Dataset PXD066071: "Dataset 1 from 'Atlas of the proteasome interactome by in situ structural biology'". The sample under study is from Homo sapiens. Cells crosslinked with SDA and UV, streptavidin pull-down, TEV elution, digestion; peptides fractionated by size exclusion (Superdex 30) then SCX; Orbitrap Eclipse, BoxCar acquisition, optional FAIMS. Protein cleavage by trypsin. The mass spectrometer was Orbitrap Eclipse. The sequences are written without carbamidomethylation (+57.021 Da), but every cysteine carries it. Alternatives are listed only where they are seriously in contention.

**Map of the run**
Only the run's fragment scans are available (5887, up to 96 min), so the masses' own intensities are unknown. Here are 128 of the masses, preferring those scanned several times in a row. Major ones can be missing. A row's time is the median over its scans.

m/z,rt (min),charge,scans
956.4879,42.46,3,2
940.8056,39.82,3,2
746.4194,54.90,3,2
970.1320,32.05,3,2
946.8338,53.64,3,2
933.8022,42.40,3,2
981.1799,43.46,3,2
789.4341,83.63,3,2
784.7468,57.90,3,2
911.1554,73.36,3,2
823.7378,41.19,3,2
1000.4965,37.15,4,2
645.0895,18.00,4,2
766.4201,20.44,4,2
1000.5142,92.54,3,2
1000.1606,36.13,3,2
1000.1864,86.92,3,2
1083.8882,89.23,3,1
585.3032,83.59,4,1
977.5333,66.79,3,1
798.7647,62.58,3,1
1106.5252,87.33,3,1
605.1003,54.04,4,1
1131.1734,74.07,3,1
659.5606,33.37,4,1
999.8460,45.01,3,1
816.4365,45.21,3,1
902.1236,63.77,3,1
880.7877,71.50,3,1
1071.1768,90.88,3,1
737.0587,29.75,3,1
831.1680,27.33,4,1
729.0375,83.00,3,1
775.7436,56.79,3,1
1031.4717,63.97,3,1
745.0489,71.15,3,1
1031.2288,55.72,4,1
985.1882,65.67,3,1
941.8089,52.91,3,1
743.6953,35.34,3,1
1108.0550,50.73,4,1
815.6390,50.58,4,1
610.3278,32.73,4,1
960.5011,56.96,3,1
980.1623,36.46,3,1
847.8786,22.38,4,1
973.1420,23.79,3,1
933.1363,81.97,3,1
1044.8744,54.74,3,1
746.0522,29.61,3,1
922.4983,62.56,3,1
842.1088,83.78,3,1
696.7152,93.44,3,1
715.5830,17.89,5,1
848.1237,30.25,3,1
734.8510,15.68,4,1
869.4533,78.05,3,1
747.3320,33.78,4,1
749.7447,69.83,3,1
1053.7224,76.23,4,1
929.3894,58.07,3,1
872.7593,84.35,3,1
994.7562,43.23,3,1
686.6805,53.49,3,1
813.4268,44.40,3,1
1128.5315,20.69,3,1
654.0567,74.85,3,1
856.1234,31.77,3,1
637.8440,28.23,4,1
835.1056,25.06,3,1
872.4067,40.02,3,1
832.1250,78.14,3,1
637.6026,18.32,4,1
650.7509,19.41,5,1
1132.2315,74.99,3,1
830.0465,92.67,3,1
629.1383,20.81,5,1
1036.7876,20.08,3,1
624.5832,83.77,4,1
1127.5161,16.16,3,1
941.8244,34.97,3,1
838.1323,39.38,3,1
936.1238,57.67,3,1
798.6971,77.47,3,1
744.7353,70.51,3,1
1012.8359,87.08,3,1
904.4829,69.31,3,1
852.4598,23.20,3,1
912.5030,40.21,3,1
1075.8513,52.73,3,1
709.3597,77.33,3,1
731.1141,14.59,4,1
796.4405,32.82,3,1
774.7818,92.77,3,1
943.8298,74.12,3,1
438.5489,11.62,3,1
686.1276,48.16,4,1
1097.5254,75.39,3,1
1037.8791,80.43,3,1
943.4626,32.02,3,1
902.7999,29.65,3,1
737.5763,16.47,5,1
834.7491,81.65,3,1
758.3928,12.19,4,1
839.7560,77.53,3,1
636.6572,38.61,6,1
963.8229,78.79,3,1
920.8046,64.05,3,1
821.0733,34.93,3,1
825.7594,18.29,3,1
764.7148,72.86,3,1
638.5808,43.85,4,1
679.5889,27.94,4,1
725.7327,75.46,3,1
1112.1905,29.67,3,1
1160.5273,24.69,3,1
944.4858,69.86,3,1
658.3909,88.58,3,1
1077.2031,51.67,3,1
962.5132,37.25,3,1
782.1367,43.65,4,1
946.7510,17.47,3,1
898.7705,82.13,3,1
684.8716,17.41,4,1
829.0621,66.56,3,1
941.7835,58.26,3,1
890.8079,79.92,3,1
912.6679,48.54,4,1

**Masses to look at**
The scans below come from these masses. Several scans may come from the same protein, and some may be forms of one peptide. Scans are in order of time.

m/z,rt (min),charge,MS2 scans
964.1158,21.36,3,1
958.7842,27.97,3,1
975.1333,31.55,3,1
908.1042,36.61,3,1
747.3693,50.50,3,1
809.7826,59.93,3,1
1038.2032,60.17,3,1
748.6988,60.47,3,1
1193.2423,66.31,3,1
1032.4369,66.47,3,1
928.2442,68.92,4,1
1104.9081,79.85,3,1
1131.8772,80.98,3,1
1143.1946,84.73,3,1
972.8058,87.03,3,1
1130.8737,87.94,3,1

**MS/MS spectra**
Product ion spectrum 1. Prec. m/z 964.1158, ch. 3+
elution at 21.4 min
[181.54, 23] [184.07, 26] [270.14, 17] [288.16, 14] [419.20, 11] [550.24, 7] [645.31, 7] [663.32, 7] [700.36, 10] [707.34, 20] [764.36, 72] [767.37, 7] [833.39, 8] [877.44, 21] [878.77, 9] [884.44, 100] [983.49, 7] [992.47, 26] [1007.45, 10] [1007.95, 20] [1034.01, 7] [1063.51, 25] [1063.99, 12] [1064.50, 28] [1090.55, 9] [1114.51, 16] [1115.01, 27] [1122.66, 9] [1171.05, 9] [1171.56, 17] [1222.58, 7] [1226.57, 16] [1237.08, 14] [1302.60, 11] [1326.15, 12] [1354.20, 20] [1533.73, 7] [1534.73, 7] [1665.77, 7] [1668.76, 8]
Plausible peptides:
1. SSIMMLTSDQKPDVMYADIGGM(ox)DIQK (prob. 0.99)
Source protein: 26S proteasome regulatory subunit 6B (PSMC4, P43686)
Identified fragments: 270.14 is b3-H2O; 288.16 is b3; 419.20 is b4; 550.24 is b5; 645.31 is b6-H2O; 663.32 is b6; 700.36 is y7-CH4SO; 707.34 is y6; 764.36 is b7; 767.37 is b14++; 833.39 is b8-H2O; 877.44 is y8; 992.47 is y9; 1007.45 is b18++; 1007.95 is b18++ M+1; 1063.51 is y10; 1063.99 is b19++; 1064.50 is b19++ M+1; 1114.51 is y20++; 1115.01 is y20++ M+1; 1171.05 is y21++; 1171.56 is y21++ M+1; 1222.58 is b11; 1226.57 is y11; 1302.60 is b12-NH3; 1533.73 is b14; 1534.73 is b14 M+1; 1668.76 is y15

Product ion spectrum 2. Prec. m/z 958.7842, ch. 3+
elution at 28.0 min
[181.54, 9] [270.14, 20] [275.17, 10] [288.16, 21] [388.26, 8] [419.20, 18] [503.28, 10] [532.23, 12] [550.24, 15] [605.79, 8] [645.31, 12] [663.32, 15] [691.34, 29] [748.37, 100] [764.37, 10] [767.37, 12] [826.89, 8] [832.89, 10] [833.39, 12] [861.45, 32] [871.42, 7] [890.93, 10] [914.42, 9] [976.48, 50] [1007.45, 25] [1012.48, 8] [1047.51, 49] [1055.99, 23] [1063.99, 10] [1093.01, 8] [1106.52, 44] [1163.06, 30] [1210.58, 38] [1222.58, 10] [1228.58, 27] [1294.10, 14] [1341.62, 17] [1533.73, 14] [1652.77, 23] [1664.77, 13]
Compared with scan 1, this peptide measures about 15.99 Da lighter. Recurring here: that scan's b5, b6, b7, b11, b14, b14++, b18++ and b19++. Shifted by that mass: that scan's y6 to 691.34, y8 to 861.45, y9 to 976.48, y10 to 1047.51, y11 to 1210.58.
Plausible peptides:
1. SSIMMLTSDQKPDVMYADIGGMDIQK (prob. 0.99)
Source protein: 26S proteasome regulatory subunit 6B (PSMC4, P43686)
Identified fragments: 270.14 is b3-H2O; 275.17 is y2; 288.16 is b3; 388.26 is y3; 419.20 is b4; 503.28 is y4; 532.23 is b5-H2O; 550.24 is b5; 605.79 is y11++; 645.31 is b6-H2O; 663.32 is b6; 691.34 is y6; 748.37 is y7; 764.37 is b7; 767.37 is b14++; 826.89 is y15++; 832.89 is b15++; 833.39 is b8-H2O; 861.45 is y8; 890.93 is y16++; 914.42 is b16++; 976.48 is y9; 1007.45 is b18++; 1012.48 is y18++; 1047.51 is y10; 1055.99 is y19++; 1063.99 is b19++; 1106.52 is y20++; 1163.06 is y21++; 1210.58 is y11; 1222.58 is b11; 1228.58 is y22++; 1294.10 is y23++; 1341.62 is y12; 1533.73 is b14; 1652.77 is y15; 1664.77 is b15

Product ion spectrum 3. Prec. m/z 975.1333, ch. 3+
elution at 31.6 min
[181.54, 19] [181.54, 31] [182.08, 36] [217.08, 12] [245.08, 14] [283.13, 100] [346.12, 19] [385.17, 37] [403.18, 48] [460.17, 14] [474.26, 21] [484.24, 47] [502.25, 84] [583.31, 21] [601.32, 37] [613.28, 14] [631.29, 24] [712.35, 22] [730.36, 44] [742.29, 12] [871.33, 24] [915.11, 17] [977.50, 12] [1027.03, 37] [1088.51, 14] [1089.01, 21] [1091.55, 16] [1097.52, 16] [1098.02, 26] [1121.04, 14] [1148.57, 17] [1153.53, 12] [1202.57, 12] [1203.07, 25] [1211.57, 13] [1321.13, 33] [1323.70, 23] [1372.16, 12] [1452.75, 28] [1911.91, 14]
Plausible peptides:
1. VSDTVVEPYNATLSVHQLVENTDETY (prob. 0.90)
Source protein: Tubulin beta chain (TUBB, P07437) (or a close relative)
Identified fragments: 182.08 is y1; 217.08 is internal DT; 245.08 is internal DE; 283.13 is y2; 346.12 is internal TDE; 385.17 is b4-H2O; 403.18 is b4; 460.17 is internal ENTD; 474.26 is a5; 484.24 is b5-H2O; 502.25 is b5; 583.31 is b6-H2O; 601.32 is b6; 712.35 is b7-H2O; 730.36 is b7; 742.29 is y6; 871.33 is y7; 977.50 is b18++; 1027.03 is b19++; 1088.51 is y19-H2O++; 1089.01 is y19-NH3++; 1091.55 is b20++; 1097.52 is y19++; 1098.02 is y19++ M+1; 1148.57 is b21++; 1153.53 is y20-NH3++; 1202.57 is y21-H2O++; 1203.07 is y21-NH3++; 1211.57 is y21++; 1321.13 is b24++

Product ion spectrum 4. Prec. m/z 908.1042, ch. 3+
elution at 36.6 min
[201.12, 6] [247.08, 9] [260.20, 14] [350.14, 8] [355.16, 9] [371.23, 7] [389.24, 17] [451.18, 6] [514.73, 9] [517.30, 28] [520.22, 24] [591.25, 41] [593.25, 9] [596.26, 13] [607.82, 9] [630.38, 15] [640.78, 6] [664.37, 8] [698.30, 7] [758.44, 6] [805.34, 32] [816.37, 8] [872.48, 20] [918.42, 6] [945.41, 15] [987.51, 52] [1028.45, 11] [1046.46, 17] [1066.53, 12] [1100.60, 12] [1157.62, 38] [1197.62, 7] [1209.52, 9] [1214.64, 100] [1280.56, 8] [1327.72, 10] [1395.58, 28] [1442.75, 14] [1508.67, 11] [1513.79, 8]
Plausible peptides:
1. ALTVPELTQQVFDAKNM(ox)MAACDPR (prob. 0.30)
2. ALTVPELTQQVFDAKNMM(ox)AACDPR (prob. 0.30)
Source protein: Tubulin beta chain (TUBB, P07437), if the peptide is right
Identified fragments (top candidate): 596.26 is y10-H2O++; 640.78 is y11++; 698.30 is y12++; 1209.52 is y10; 1280.56 is y11; 1327.72 is b12; 1395.58 is y12; 1442.75 is b13; 1513.79 is b14

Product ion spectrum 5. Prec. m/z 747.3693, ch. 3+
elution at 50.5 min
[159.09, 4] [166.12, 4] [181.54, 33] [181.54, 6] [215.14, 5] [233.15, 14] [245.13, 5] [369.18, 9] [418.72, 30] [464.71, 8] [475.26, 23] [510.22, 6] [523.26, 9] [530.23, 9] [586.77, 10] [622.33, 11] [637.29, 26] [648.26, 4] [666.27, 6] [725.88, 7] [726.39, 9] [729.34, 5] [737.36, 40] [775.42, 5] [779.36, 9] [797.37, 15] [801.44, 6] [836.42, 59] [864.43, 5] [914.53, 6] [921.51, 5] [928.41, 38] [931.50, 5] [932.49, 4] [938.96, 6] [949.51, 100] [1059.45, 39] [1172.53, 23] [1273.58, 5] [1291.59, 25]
Plausible peptides:
1. HSNALVDVLPPEADSSIMMLT (prob. 0.90)
Source protein: 26S proteasome regulatory subunit 6B (PSMC4, P43686)
Identified fragments: 215.14 is y2-H2O; 233.15 is y2; 245.13 is internal IM; 369.18 is b7++; 418.72 is b8++; 475.26 is b9++; 510.22 is internal PPEAD; 523.26 is b5; 622.33 is b6; 737.36 is b7; 836.42 is b8; 864.43 is b17-H2O++; 921.51 is a9; 931.50 is b9-H2O; 932.49 is b9-NH3; 938.96 is b18++; 949.51 is b9; 1273.58 is y12-H2O; 1291.59 is y12

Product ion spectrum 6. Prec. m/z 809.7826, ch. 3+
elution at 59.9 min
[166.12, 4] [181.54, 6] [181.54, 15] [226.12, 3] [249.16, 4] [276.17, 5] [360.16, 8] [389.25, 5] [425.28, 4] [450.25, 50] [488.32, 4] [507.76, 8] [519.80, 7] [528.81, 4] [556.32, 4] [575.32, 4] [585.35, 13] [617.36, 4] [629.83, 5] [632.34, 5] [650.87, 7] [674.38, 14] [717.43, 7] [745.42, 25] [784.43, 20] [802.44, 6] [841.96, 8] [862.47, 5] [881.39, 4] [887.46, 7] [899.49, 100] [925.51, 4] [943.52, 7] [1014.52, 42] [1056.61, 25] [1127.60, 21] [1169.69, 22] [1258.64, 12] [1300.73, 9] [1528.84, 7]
Plausible peptides:
1. LYGIQGIPTLIMLDPQGEVITR (prob. 0.99)
Source protein: Nucleoredoxin (NXN, Q6DKJ4)
Identified fragments: 226.12 is internal PQ; 249.16 is a2; 276.17 is y2; 360.16 is internal MLD; 389.25 is y3; 425.28 is internal IPTL; 450.25 is y8++; 488.32 is y4; 507.76 is y9++; 556.32 is internal PTLIM; 575.32 is b5; 617.36 is y5; 629.83 is y11++; 632.34 is b6; 674.38 is y6; 717.43 is a7; 745.42 is b7; 784.43 is y7-H2O; 802.44 is y7; 841.96 is y15++; 899.49 is y8; 925.51 is b9-H2O; 943.52 is b9; 1014.52 is y9; 1056.61 is b10; 1127.60 is y10; 1169.69 is b11; 1258.64 is y11; 1300.73 is b12; 1528.84 is b14

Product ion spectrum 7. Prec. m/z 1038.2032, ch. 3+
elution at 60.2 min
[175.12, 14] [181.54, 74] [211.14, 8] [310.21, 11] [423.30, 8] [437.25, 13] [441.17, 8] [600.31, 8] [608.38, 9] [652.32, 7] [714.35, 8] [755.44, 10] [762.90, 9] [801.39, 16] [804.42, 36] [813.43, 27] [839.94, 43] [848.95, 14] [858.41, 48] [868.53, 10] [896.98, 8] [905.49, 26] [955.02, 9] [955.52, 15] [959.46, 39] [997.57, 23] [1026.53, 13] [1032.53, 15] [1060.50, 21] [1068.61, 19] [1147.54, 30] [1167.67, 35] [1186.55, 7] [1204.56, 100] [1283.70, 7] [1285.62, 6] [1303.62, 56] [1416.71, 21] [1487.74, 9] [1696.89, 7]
Plausible peptides:
1. PLVIGQFLEAVDQNTAIVGSTTGSNYYVR (prob. 0.99)
Source protein: 26S proteasome regulatory subunit 6B (PSMC4, P43686)
Identified fragments: 175.12 is y1; 211.14 is b2; 310.21 is b3; 423.30 is b4; 437.25 is y3; 600.31 is y4; 608.38 is b6; 652.32 is y12++; 714.35 is y5; 755.44 is b7; 801.39 is y6; 858.41 is y7; 868.53 is b8; 959.46 is y8; 997.57 is b9; 1032.53 is parent-NH3+++; 1060.50 is y9; 1068.61 is b10; 1147.54 is y10; 1167.67 is b11; 1186.55 is y11-H2O; 1204.56 is y11; 1285.62 is y12-H2O; 1303.62 is y12; 1416.71 is y13; 1487.74 is y14; 1696.89 is b16

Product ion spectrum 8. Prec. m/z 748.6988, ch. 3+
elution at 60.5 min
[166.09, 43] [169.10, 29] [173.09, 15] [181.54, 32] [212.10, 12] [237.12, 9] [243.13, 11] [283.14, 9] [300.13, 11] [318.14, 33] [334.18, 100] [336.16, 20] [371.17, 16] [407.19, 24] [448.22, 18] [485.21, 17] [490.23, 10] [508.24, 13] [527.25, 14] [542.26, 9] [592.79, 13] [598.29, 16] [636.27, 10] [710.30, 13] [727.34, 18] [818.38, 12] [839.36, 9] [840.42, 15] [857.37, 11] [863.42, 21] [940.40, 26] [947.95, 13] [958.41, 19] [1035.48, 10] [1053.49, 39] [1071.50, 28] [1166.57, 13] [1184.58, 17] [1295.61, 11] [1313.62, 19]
Plausible peptides:
1. ATYATSDFTLLELNNAANPAF (prob. 0.99)
Source protein: Protease 1 (P15636, Achromobacter lyticus), a common contaminant
Identified fragments: 166.09 is y1; 169.10 is internal PA; 173.09 is b2; 212.10 is internal NP; 237.12 is y2; 243.13 is internal LE; 283.14 is internal ANP; 300.13 is internal NNA; 318.14 is b3-H2O; 334.18 is y3; 336.16 is b3; 371.17 is internal NNAA; 407.19 is b4; 448.22 is y4; 490.23 is b5-H2O; 508.24 is b5; 710.30 is b7; 818.38 is y8; 839.36 is b8-H2O; 857.37 is b8; 940.40 is b9-H2O; 958.41 is b9; 1053.49 is b10-H2O; 1071.50 is b10; 1166.57 is b11-H2O; 1184.58 is b11; 1295.61 is b12-H2O; 1313.62 is b12

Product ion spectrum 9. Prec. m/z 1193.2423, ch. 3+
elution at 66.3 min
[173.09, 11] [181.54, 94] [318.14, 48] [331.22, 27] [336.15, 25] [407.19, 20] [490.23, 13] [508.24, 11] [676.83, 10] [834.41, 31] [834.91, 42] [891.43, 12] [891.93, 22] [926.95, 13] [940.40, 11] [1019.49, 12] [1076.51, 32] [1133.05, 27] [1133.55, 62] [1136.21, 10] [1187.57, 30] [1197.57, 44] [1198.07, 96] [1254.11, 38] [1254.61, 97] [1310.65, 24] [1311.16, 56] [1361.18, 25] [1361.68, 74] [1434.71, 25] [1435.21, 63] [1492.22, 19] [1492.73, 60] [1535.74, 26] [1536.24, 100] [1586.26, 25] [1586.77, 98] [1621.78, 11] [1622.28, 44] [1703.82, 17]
Plausible peptides:
1. ATYATSDFTLLELNNAANPAFNLFWAGW(diox)DRR (prob. 0.40)
2. ATYATSDFTLLELNNAANPAFNLFW(diox)AGWDRR (prob. 0.40)
Source protein: Protease 1 (P15636, Achromobacter lyticus), a common contaminant
Identified fragments (top candidate): 173.09 is b2; 318.14 is b3-H2O; 331.22 is y2; 336.15 is b3; 407.19 is b4; 490.23 is b5-H2O; 508.24 is b5; 676.83 is y10++; 834.41 is y13++; 834.91 is y13++ M+1; 891.43 is y14++; 891.93 is y14++ M+1; 926.95 is y15++; 940.40 is b9-H2O; 1019.49 is y17++; 1076.51 is y18++; 1133.05 is y19++; 1133.55 is y19++ M+1; 1187.57 is parent-NH3+++; 1197.57 is y20++; 1198.07 is y20++ M+1; 1254.11 is y21++; 1254.61 is y21++ M+1; 1310.65 is y22++; 1311.16 is y22++ M+1; 1361.18 is y23++; 1361.68 is y23++ M+1; 1434.71 is y24++; 1435.21 is y24++ M+1; 1492.22 is y25++; 1492.73 is y25++ M+1; 1535.74 is y26++; 1586.26 is y27++; 1621.78 is y28++

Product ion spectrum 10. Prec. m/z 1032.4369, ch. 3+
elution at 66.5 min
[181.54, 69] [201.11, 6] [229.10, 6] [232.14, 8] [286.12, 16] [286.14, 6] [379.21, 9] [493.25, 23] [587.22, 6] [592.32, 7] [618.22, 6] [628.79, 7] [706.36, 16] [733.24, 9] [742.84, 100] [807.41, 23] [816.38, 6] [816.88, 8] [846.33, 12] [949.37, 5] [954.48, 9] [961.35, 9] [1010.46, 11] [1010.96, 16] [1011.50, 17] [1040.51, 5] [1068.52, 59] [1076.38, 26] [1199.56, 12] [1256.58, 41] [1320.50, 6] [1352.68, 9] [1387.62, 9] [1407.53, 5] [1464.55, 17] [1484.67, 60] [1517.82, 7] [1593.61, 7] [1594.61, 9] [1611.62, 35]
Plausible peptides:
1. NGEEGMDIDDPFSGFPMGMGGFTNVNFGR (prob. 0.99)
Source protein: DnaJ homolog subfamily B member 1 (DNAJB1, P25685)
Identified fragments: 201.11 is internal PM-CO; 229.10 is internal PM; 232.14 is y2; 286.12 is internal PMG; 379.21 is y3; 493.25 is y4; 592.32 is y5; 618.22 is b6; 628.79 is y12++; 706.36 is y6; 733.24 is b7; 742.84 is y14++; 807.41 is y7; 816.38 is y15++; 816.88 is y15++ M+1; 846.33 is b8; 954.48 is y8; 961.35 is b9; 1010.46 is y19++; 1010.96 is y19++ M+1; 1011.50 is y9; 1068.52 is y10; 1076.38 is b10; 1199.56 is y11; 1256.58 is y12; 1320.50 is b12; 1387.62 is y13; 1407.53 is b13; 1464.55 is b14; 1484.67 is y14; 1593.61 is b15-H2O; 1594.61 is b15-NH3; 1611.62 is b15

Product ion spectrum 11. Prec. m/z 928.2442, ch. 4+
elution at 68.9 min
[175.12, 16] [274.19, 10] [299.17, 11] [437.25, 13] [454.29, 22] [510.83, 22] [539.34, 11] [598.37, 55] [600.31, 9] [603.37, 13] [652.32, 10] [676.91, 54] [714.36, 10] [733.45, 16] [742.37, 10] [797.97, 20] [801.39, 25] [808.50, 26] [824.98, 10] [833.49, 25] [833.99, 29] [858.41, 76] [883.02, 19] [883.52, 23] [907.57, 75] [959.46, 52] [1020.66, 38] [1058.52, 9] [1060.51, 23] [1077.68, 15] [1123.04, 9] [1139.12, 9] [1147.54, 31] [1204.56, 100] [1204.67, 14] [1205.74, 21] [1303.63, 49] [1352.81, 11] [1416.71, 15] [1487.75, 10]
Relative to scan 7, this peptide measures about 597.36 Da heavier. Recurring here: scan 7's y8, y9, y10, y11, y12, y12++, y13 and y14. Moved by the same mass: that scan's b2 to 808.50 (b7 here), b3 to 907.57 (b8 here), b4 to 1020.66 (b9 here), b6 to 1205.74 (b11 here), b7 to 1352.81 (b12 here).
Plausible peptides:
1. RIQSIPLVIGQFLEAVDQNTAIVGSTTGSNYYVR (prob. 0.99)
Source protein: 26S proteasome regulatory subunit 6B (PSMC4, P43686)
Identified fragments: 175.12 is y1; 274.19 is y2; 299.17 is internal IGQ; 437.25 is y3; 454.29 is b8++; 510.83 is b9++; 539.34 is b10++; 598.37 is b5; 600.31 is y4; 603.37 is b11++; 652.32 is y12++; 676.91 is b12++; 714.36 is y5; 733.45 is b13++; 797.97 is b14++; 801.39 is y6; 808.50 is b7; 833.49 is b15++; 833.99 is b15++ M+1; 858.41 is y7; 883.02 is b16++; 883.52 is b16++ M+1; 907.57 is b8; 959.46 is y8; 1020.66 is b9; 1058.52 is y20++; 1060.51 is y9; 1077.68 is b10; 1123.04 is y21++; 1139.12 is b21-NH3++; 1147.54 is y10; 1204.56 is y11; 1205.74 is b11; 1303.63 is y12; 1352.81 is b12; 1416.71 is y13; 1487.75 is y14

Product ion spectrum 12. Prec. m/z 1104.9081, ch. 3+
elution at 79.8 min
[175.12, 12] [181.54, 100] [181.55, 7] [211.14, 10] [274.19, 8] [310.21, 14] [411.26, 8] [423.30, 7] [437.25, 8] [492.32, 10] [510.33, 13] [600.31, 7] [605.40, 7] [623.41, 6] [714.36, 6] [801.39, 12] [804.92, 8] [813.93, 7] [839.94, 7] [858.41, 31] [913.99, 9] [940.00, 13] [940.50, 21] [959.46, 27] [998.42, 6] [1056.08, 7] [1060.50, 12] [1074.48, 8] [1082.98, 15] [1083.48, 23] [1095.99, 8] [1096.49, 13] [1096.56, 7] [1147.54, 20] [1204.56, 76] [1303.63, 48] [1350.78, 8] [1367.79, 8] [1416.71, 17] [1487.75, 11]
Compared with scan 7, the neutral mass is about 200.11 Da heavier. The peaks in common include that scan's y7, y8, y9, y10, y11, y12, y13 and y14. Moved by the same mass: that scan's b2 to 411.26 (b4 here), b3 to 510.33 (b5 here), b4 to 623.41 (b6 here), b11 to 1367.79 (b13 here).
Plausible peptides:
1. SIPLVIGQFLEAVDQNTAIVGSTTGSNYYVR (prob. 0.99)
Source protein: 26S proteasome regulatory subunit 6B (PSMC4, P43686)
Identified fragments: 175.12 is y1; 211.14 is internal IP; 274.19 is y2; 310.21 is internal PLV; 411.26 is b4; 423.30 is internal IPLV; 437.25 is y3; 492.32 is b5-H2O; 510.33 is b5; 600.31 is y4; 605.40 is b6-H2O; 623.41 is b6; 714.36 is y5; 801.39 is y6; 858.41 is y7; 959.46 is y8; 1060.50 is y9; 1147.54 is y10; 1204.56 is y11; 1303.63 is y12; 1367.79 is b13; 1416.71 is y13; 1487.75 is y14

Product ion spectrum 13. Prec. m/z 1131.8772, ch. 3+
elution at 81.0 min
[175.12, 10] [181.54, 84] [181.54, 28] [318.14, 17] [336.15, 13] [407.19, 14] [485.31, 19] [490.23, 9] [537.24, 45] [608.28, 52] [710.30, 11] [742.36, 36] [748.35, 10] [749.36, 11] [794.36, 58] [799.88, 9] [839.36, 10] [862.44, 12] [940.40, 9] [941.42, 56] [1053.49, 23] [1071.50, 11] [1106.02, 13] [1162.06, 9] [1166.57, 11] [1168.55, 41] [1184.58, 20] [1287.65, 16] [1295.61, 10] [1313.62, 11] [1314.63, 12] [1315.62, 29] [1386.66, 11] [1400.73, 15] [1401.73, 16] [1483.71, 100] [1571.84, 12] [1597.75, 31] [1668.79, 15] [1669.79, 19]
Compared with scan 8, the neutral mass is about 1149.54 Da heavier. Shared peaks include scan 8's b3, b4, b7, b10, b11 and b12. Moved by the same mass: that scan's y1 to 1315.62 (y10 here), y2 to 1386.66 (y11 here), y3 to 1483.71 (y12 here), y4 to 1597.75 (y13 here).
Plausible peptides:
1. ATYATSDFTLLELNNAANPAFNLFWAGW(kyn)DR (prob. 0.85)
Source protein: Protease 1 (P15636, Achromobacter lyticus), a common contaminant
Identified fragments: 175.12 is y1; 318.14 is b3-H2O; 336.15 is b3; 407.19 is b4; 490.23 is b5-H2O; 537.24 is y4; 608.28 is y5; 710.30 is b7; 742.36 is y12++; 794.36 is y6; 839.36 is b8-H2O; 940.40 is b9-H2O; 941.42 is y7; 1053.49 is b10-H2O; 1071.50 is b10; 1162.06 is y20++; 1166.57 is b11-H2O; 1168.55 is y9; 1184.58 is b11; 1295.61 is b12-H2O; 1313.62 is b12; 1314.63 is b12 M+1; 1315.62 is y10; 1386.66 is y11; 1483.71 is y12; 1597.75 is y13; 1668.79 is y14; 1669.79 is y14 M+1

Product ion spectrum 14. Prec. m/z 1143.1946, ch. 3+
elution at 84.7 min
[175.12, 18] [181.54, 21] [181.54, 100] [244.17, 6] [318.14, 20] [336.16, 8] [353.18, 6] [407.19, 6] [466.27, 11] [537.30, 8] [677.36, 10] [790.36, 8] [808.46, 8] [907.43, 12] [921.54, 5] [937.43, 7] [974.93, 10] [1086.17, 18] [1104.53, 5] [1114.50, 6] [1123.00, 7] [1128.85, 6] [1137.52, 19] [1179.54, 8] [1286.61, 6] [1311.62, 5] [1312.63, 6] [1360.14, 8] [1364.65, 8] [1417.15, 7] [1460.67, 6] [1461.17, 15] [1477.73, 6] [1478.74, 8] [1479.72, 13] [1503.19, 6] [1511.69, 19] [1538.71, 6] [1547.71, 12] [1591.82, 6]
Plausible peptides:
1. ATYATSDFTLLELNNAANPAFNLFWAGWDR with a calcium ion in place of two protons (+37.947 Da); the site is not settled (prob. 0.40)
Source protein: Protease 1 (P15636, Achromobacter lyticus), a common contaminant, if the peptide is right
Identified fragments: 175.12 is y1; 318.14 is b3-H2O; 336.16 is b3; 407.19 is b4; 790.36 is y6; 937.43 is y7; 1137.52 is parent-NH3+++; 1311.62 is y10; 1312.63 is y10 M+1; 1364.65 is y11-H2O; 1417.15 is y24++; 1460.67 is y25++; 1461.17 is y25++ M+1; 1479.72 is y12

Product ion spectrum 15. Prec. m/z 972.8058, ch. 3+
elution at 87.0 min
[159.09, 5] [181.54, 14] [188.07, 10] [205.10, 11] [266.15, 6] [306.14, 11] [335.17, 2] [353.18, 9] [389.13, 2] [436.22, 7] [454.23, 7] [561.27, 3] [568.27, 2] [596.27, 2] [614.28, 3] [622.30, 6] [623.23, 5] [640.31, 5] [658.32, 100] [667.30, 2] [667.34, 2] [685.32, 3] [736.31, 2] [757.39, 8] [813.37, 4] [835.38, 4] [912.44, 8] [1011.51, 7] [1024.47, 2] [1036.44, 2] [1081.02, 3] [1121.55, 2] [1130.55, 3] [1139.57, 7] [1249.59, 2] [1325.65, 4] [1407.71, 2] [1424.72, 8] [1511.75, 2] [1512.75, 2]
Plausible peptides:
1. GSTPEAAAQVVQWVSFADSDIVPPASTW (prob. 0.99)
Source protein: Elongation factor 1-gamma (EEF1G, P26641)
Identified fragments: 159.09 is imm(W); 205.10 is y1; 266.15 is internal PPA; 306.14 is y2; 353.18 is internal PPAS; 389.13 is internal ADSD; 454.23 is internal PPAST; 561.27 is y5; 568.27 is internal PEAAAQ; 596.27 is b7-H2O; 614.28 is b7; 640.31 is y6-H2O; 658.32 is y6; 667.30 is b8-H2O; 685.32 is b8; 757.39 is y7; 813.37 is b9; 912.44 is b10; 1011.51 is b11; 1139.57 is b12; 1325.65 is b13; 1424.72 is b14; 1511.75 is b15; 1512.75 is b15 M+1

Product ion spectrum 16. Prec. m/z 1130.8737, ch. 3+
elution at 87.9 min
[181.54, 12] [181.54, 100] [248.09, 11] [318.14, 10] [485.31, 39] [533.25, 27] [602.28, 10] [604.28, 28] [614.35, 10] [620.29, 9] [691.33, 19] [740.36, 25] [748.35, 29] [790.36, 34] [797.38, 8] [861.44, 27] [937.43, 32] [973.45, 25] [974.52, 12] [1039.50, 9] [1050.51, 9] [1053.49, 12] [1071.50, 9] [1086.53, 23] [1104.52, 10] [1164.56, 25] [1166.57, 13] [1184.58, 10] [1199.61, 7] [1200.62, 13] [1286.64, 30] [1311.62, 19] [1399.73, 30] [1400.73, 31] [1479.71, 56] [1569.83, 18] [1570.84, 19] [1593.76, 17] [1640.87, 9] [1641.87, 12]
Plausible peptides:
1. ATYATSDFTLLELNN(deam)AANPAFNLFWAGWDR (prob. 0.45)
2. ATYATSDFTLLELN(deam)NAANPAFNLFWAGWDR (prob. 0.40)
Source protein: Protease 1 (P15636, Achromobacter lyticus), a common contaminant
Identified fragments (top candidate): 318.14 is b3-H2O; 533.25 is y4; 604.28 is y5; 740.36 is y12++; 790.36 is y6; 797.38 is y13++; 937.43 is y7; 1039.50 is y18++; 1050.51 is y8; 1053.49 is b10-H2O; 1071.50 is b10; 1164.56 is y9; 1166.57 is b11-H2O; 1184.58 is b11; 1311.62 is y10; 1479.71 is y12; 1593.76 is y13

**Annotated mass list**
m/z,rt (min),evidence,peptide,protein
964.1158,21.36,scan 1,SSIMMLTSDQKPDVMYADIGGM(ox)DIQK,PSMC4
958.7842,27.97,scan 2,SSIMMLTSDQKPDVMYADIGGMDIQK,PSMC4
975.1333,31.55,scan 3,VSDTVVEPYNATLSVHQLVENTDETY,TUBB (or a close relative)
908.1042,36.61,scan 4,ALTVPELTQQVFDAKNM(ox)MAACDPR (only a guess),"TUBB, if the peptide is right"
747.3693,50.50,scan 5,HSNALVDVLPPEADSSIMMLT,PSMC4
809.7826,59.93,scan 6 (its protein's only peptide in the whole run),LYGIQGIPTLIMLDPQGEVITR,NXN (rests on one peptide)
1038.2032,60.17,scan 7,PLVIGQFLEAVDQNTAIVGSTTGSNYYVR,PSMC4
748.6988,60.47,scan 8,ATYATSDFTLLELNNAANPAF,"Protease 1 (P15636) of Achromobacter lyticus, a contaminant"
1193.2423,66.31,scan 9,ATYATSDFTLLELNNAANPAFNLFWAGW(diox)DRR (site uncertain),"Protease 1 (P15636) of Achromobacter lyticus, a contaminant"
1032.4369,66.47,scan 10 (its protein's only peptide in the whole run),NGEEGMDIDDPFSGFPMGMGGFTNVNFGR,DNAJB1 (rests on one peptide)
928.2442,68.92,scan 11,RIQSIPLVIGQFLEAVDQNTAIVGSTTGSNYYVR,PSMC4
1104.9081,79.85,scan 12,SIPLVIGQFLEAVDQNTAIVGSTTGSNYYVR,PSMC4
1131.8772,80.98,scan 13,ATYATSDFTLLELNNAANPAFNLFWAGW(kyn)DR,"Protease 1 (P15636) of Achromobacter lyticus, a contaminant"
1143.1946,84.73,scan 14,"ATYATSDFTLLELNNAANPAFNLFWAGWDR, carrying a calcium ion in place of two protons (+37.947 Da) at an undetermined site (only a guess)","Protease 1 (P15636) of Achromobacter lyticus, a contaminant, if the peptide is right"
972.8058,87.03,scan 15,GSTPEAAAQVVQWVSFADSDIVPPASTW,EEF1G
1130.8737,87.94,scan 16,ATYATSDFTLLELNN(deam)AANPAFNLFWAGWDR (site uncertain),"Protease 1 (P15636) of Achromobacter lyticus, a contaminant"

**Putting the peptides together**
- Scans 1, 2, 5, 7, 11 and 12: 5 peptides of 26S proteasome regulatory subunit 6B (PSMC4, P43686). These scans cover residues 81-114 and 135-174 of its 418 residues.
- Scans 8, 9, 13 and 16: 3 peptides of Protease 1 (P15636, Achromobacter lyticus), a common contaminant. These scans cover residues 312-342 of its 653 residues. Scan 14 may belong here too.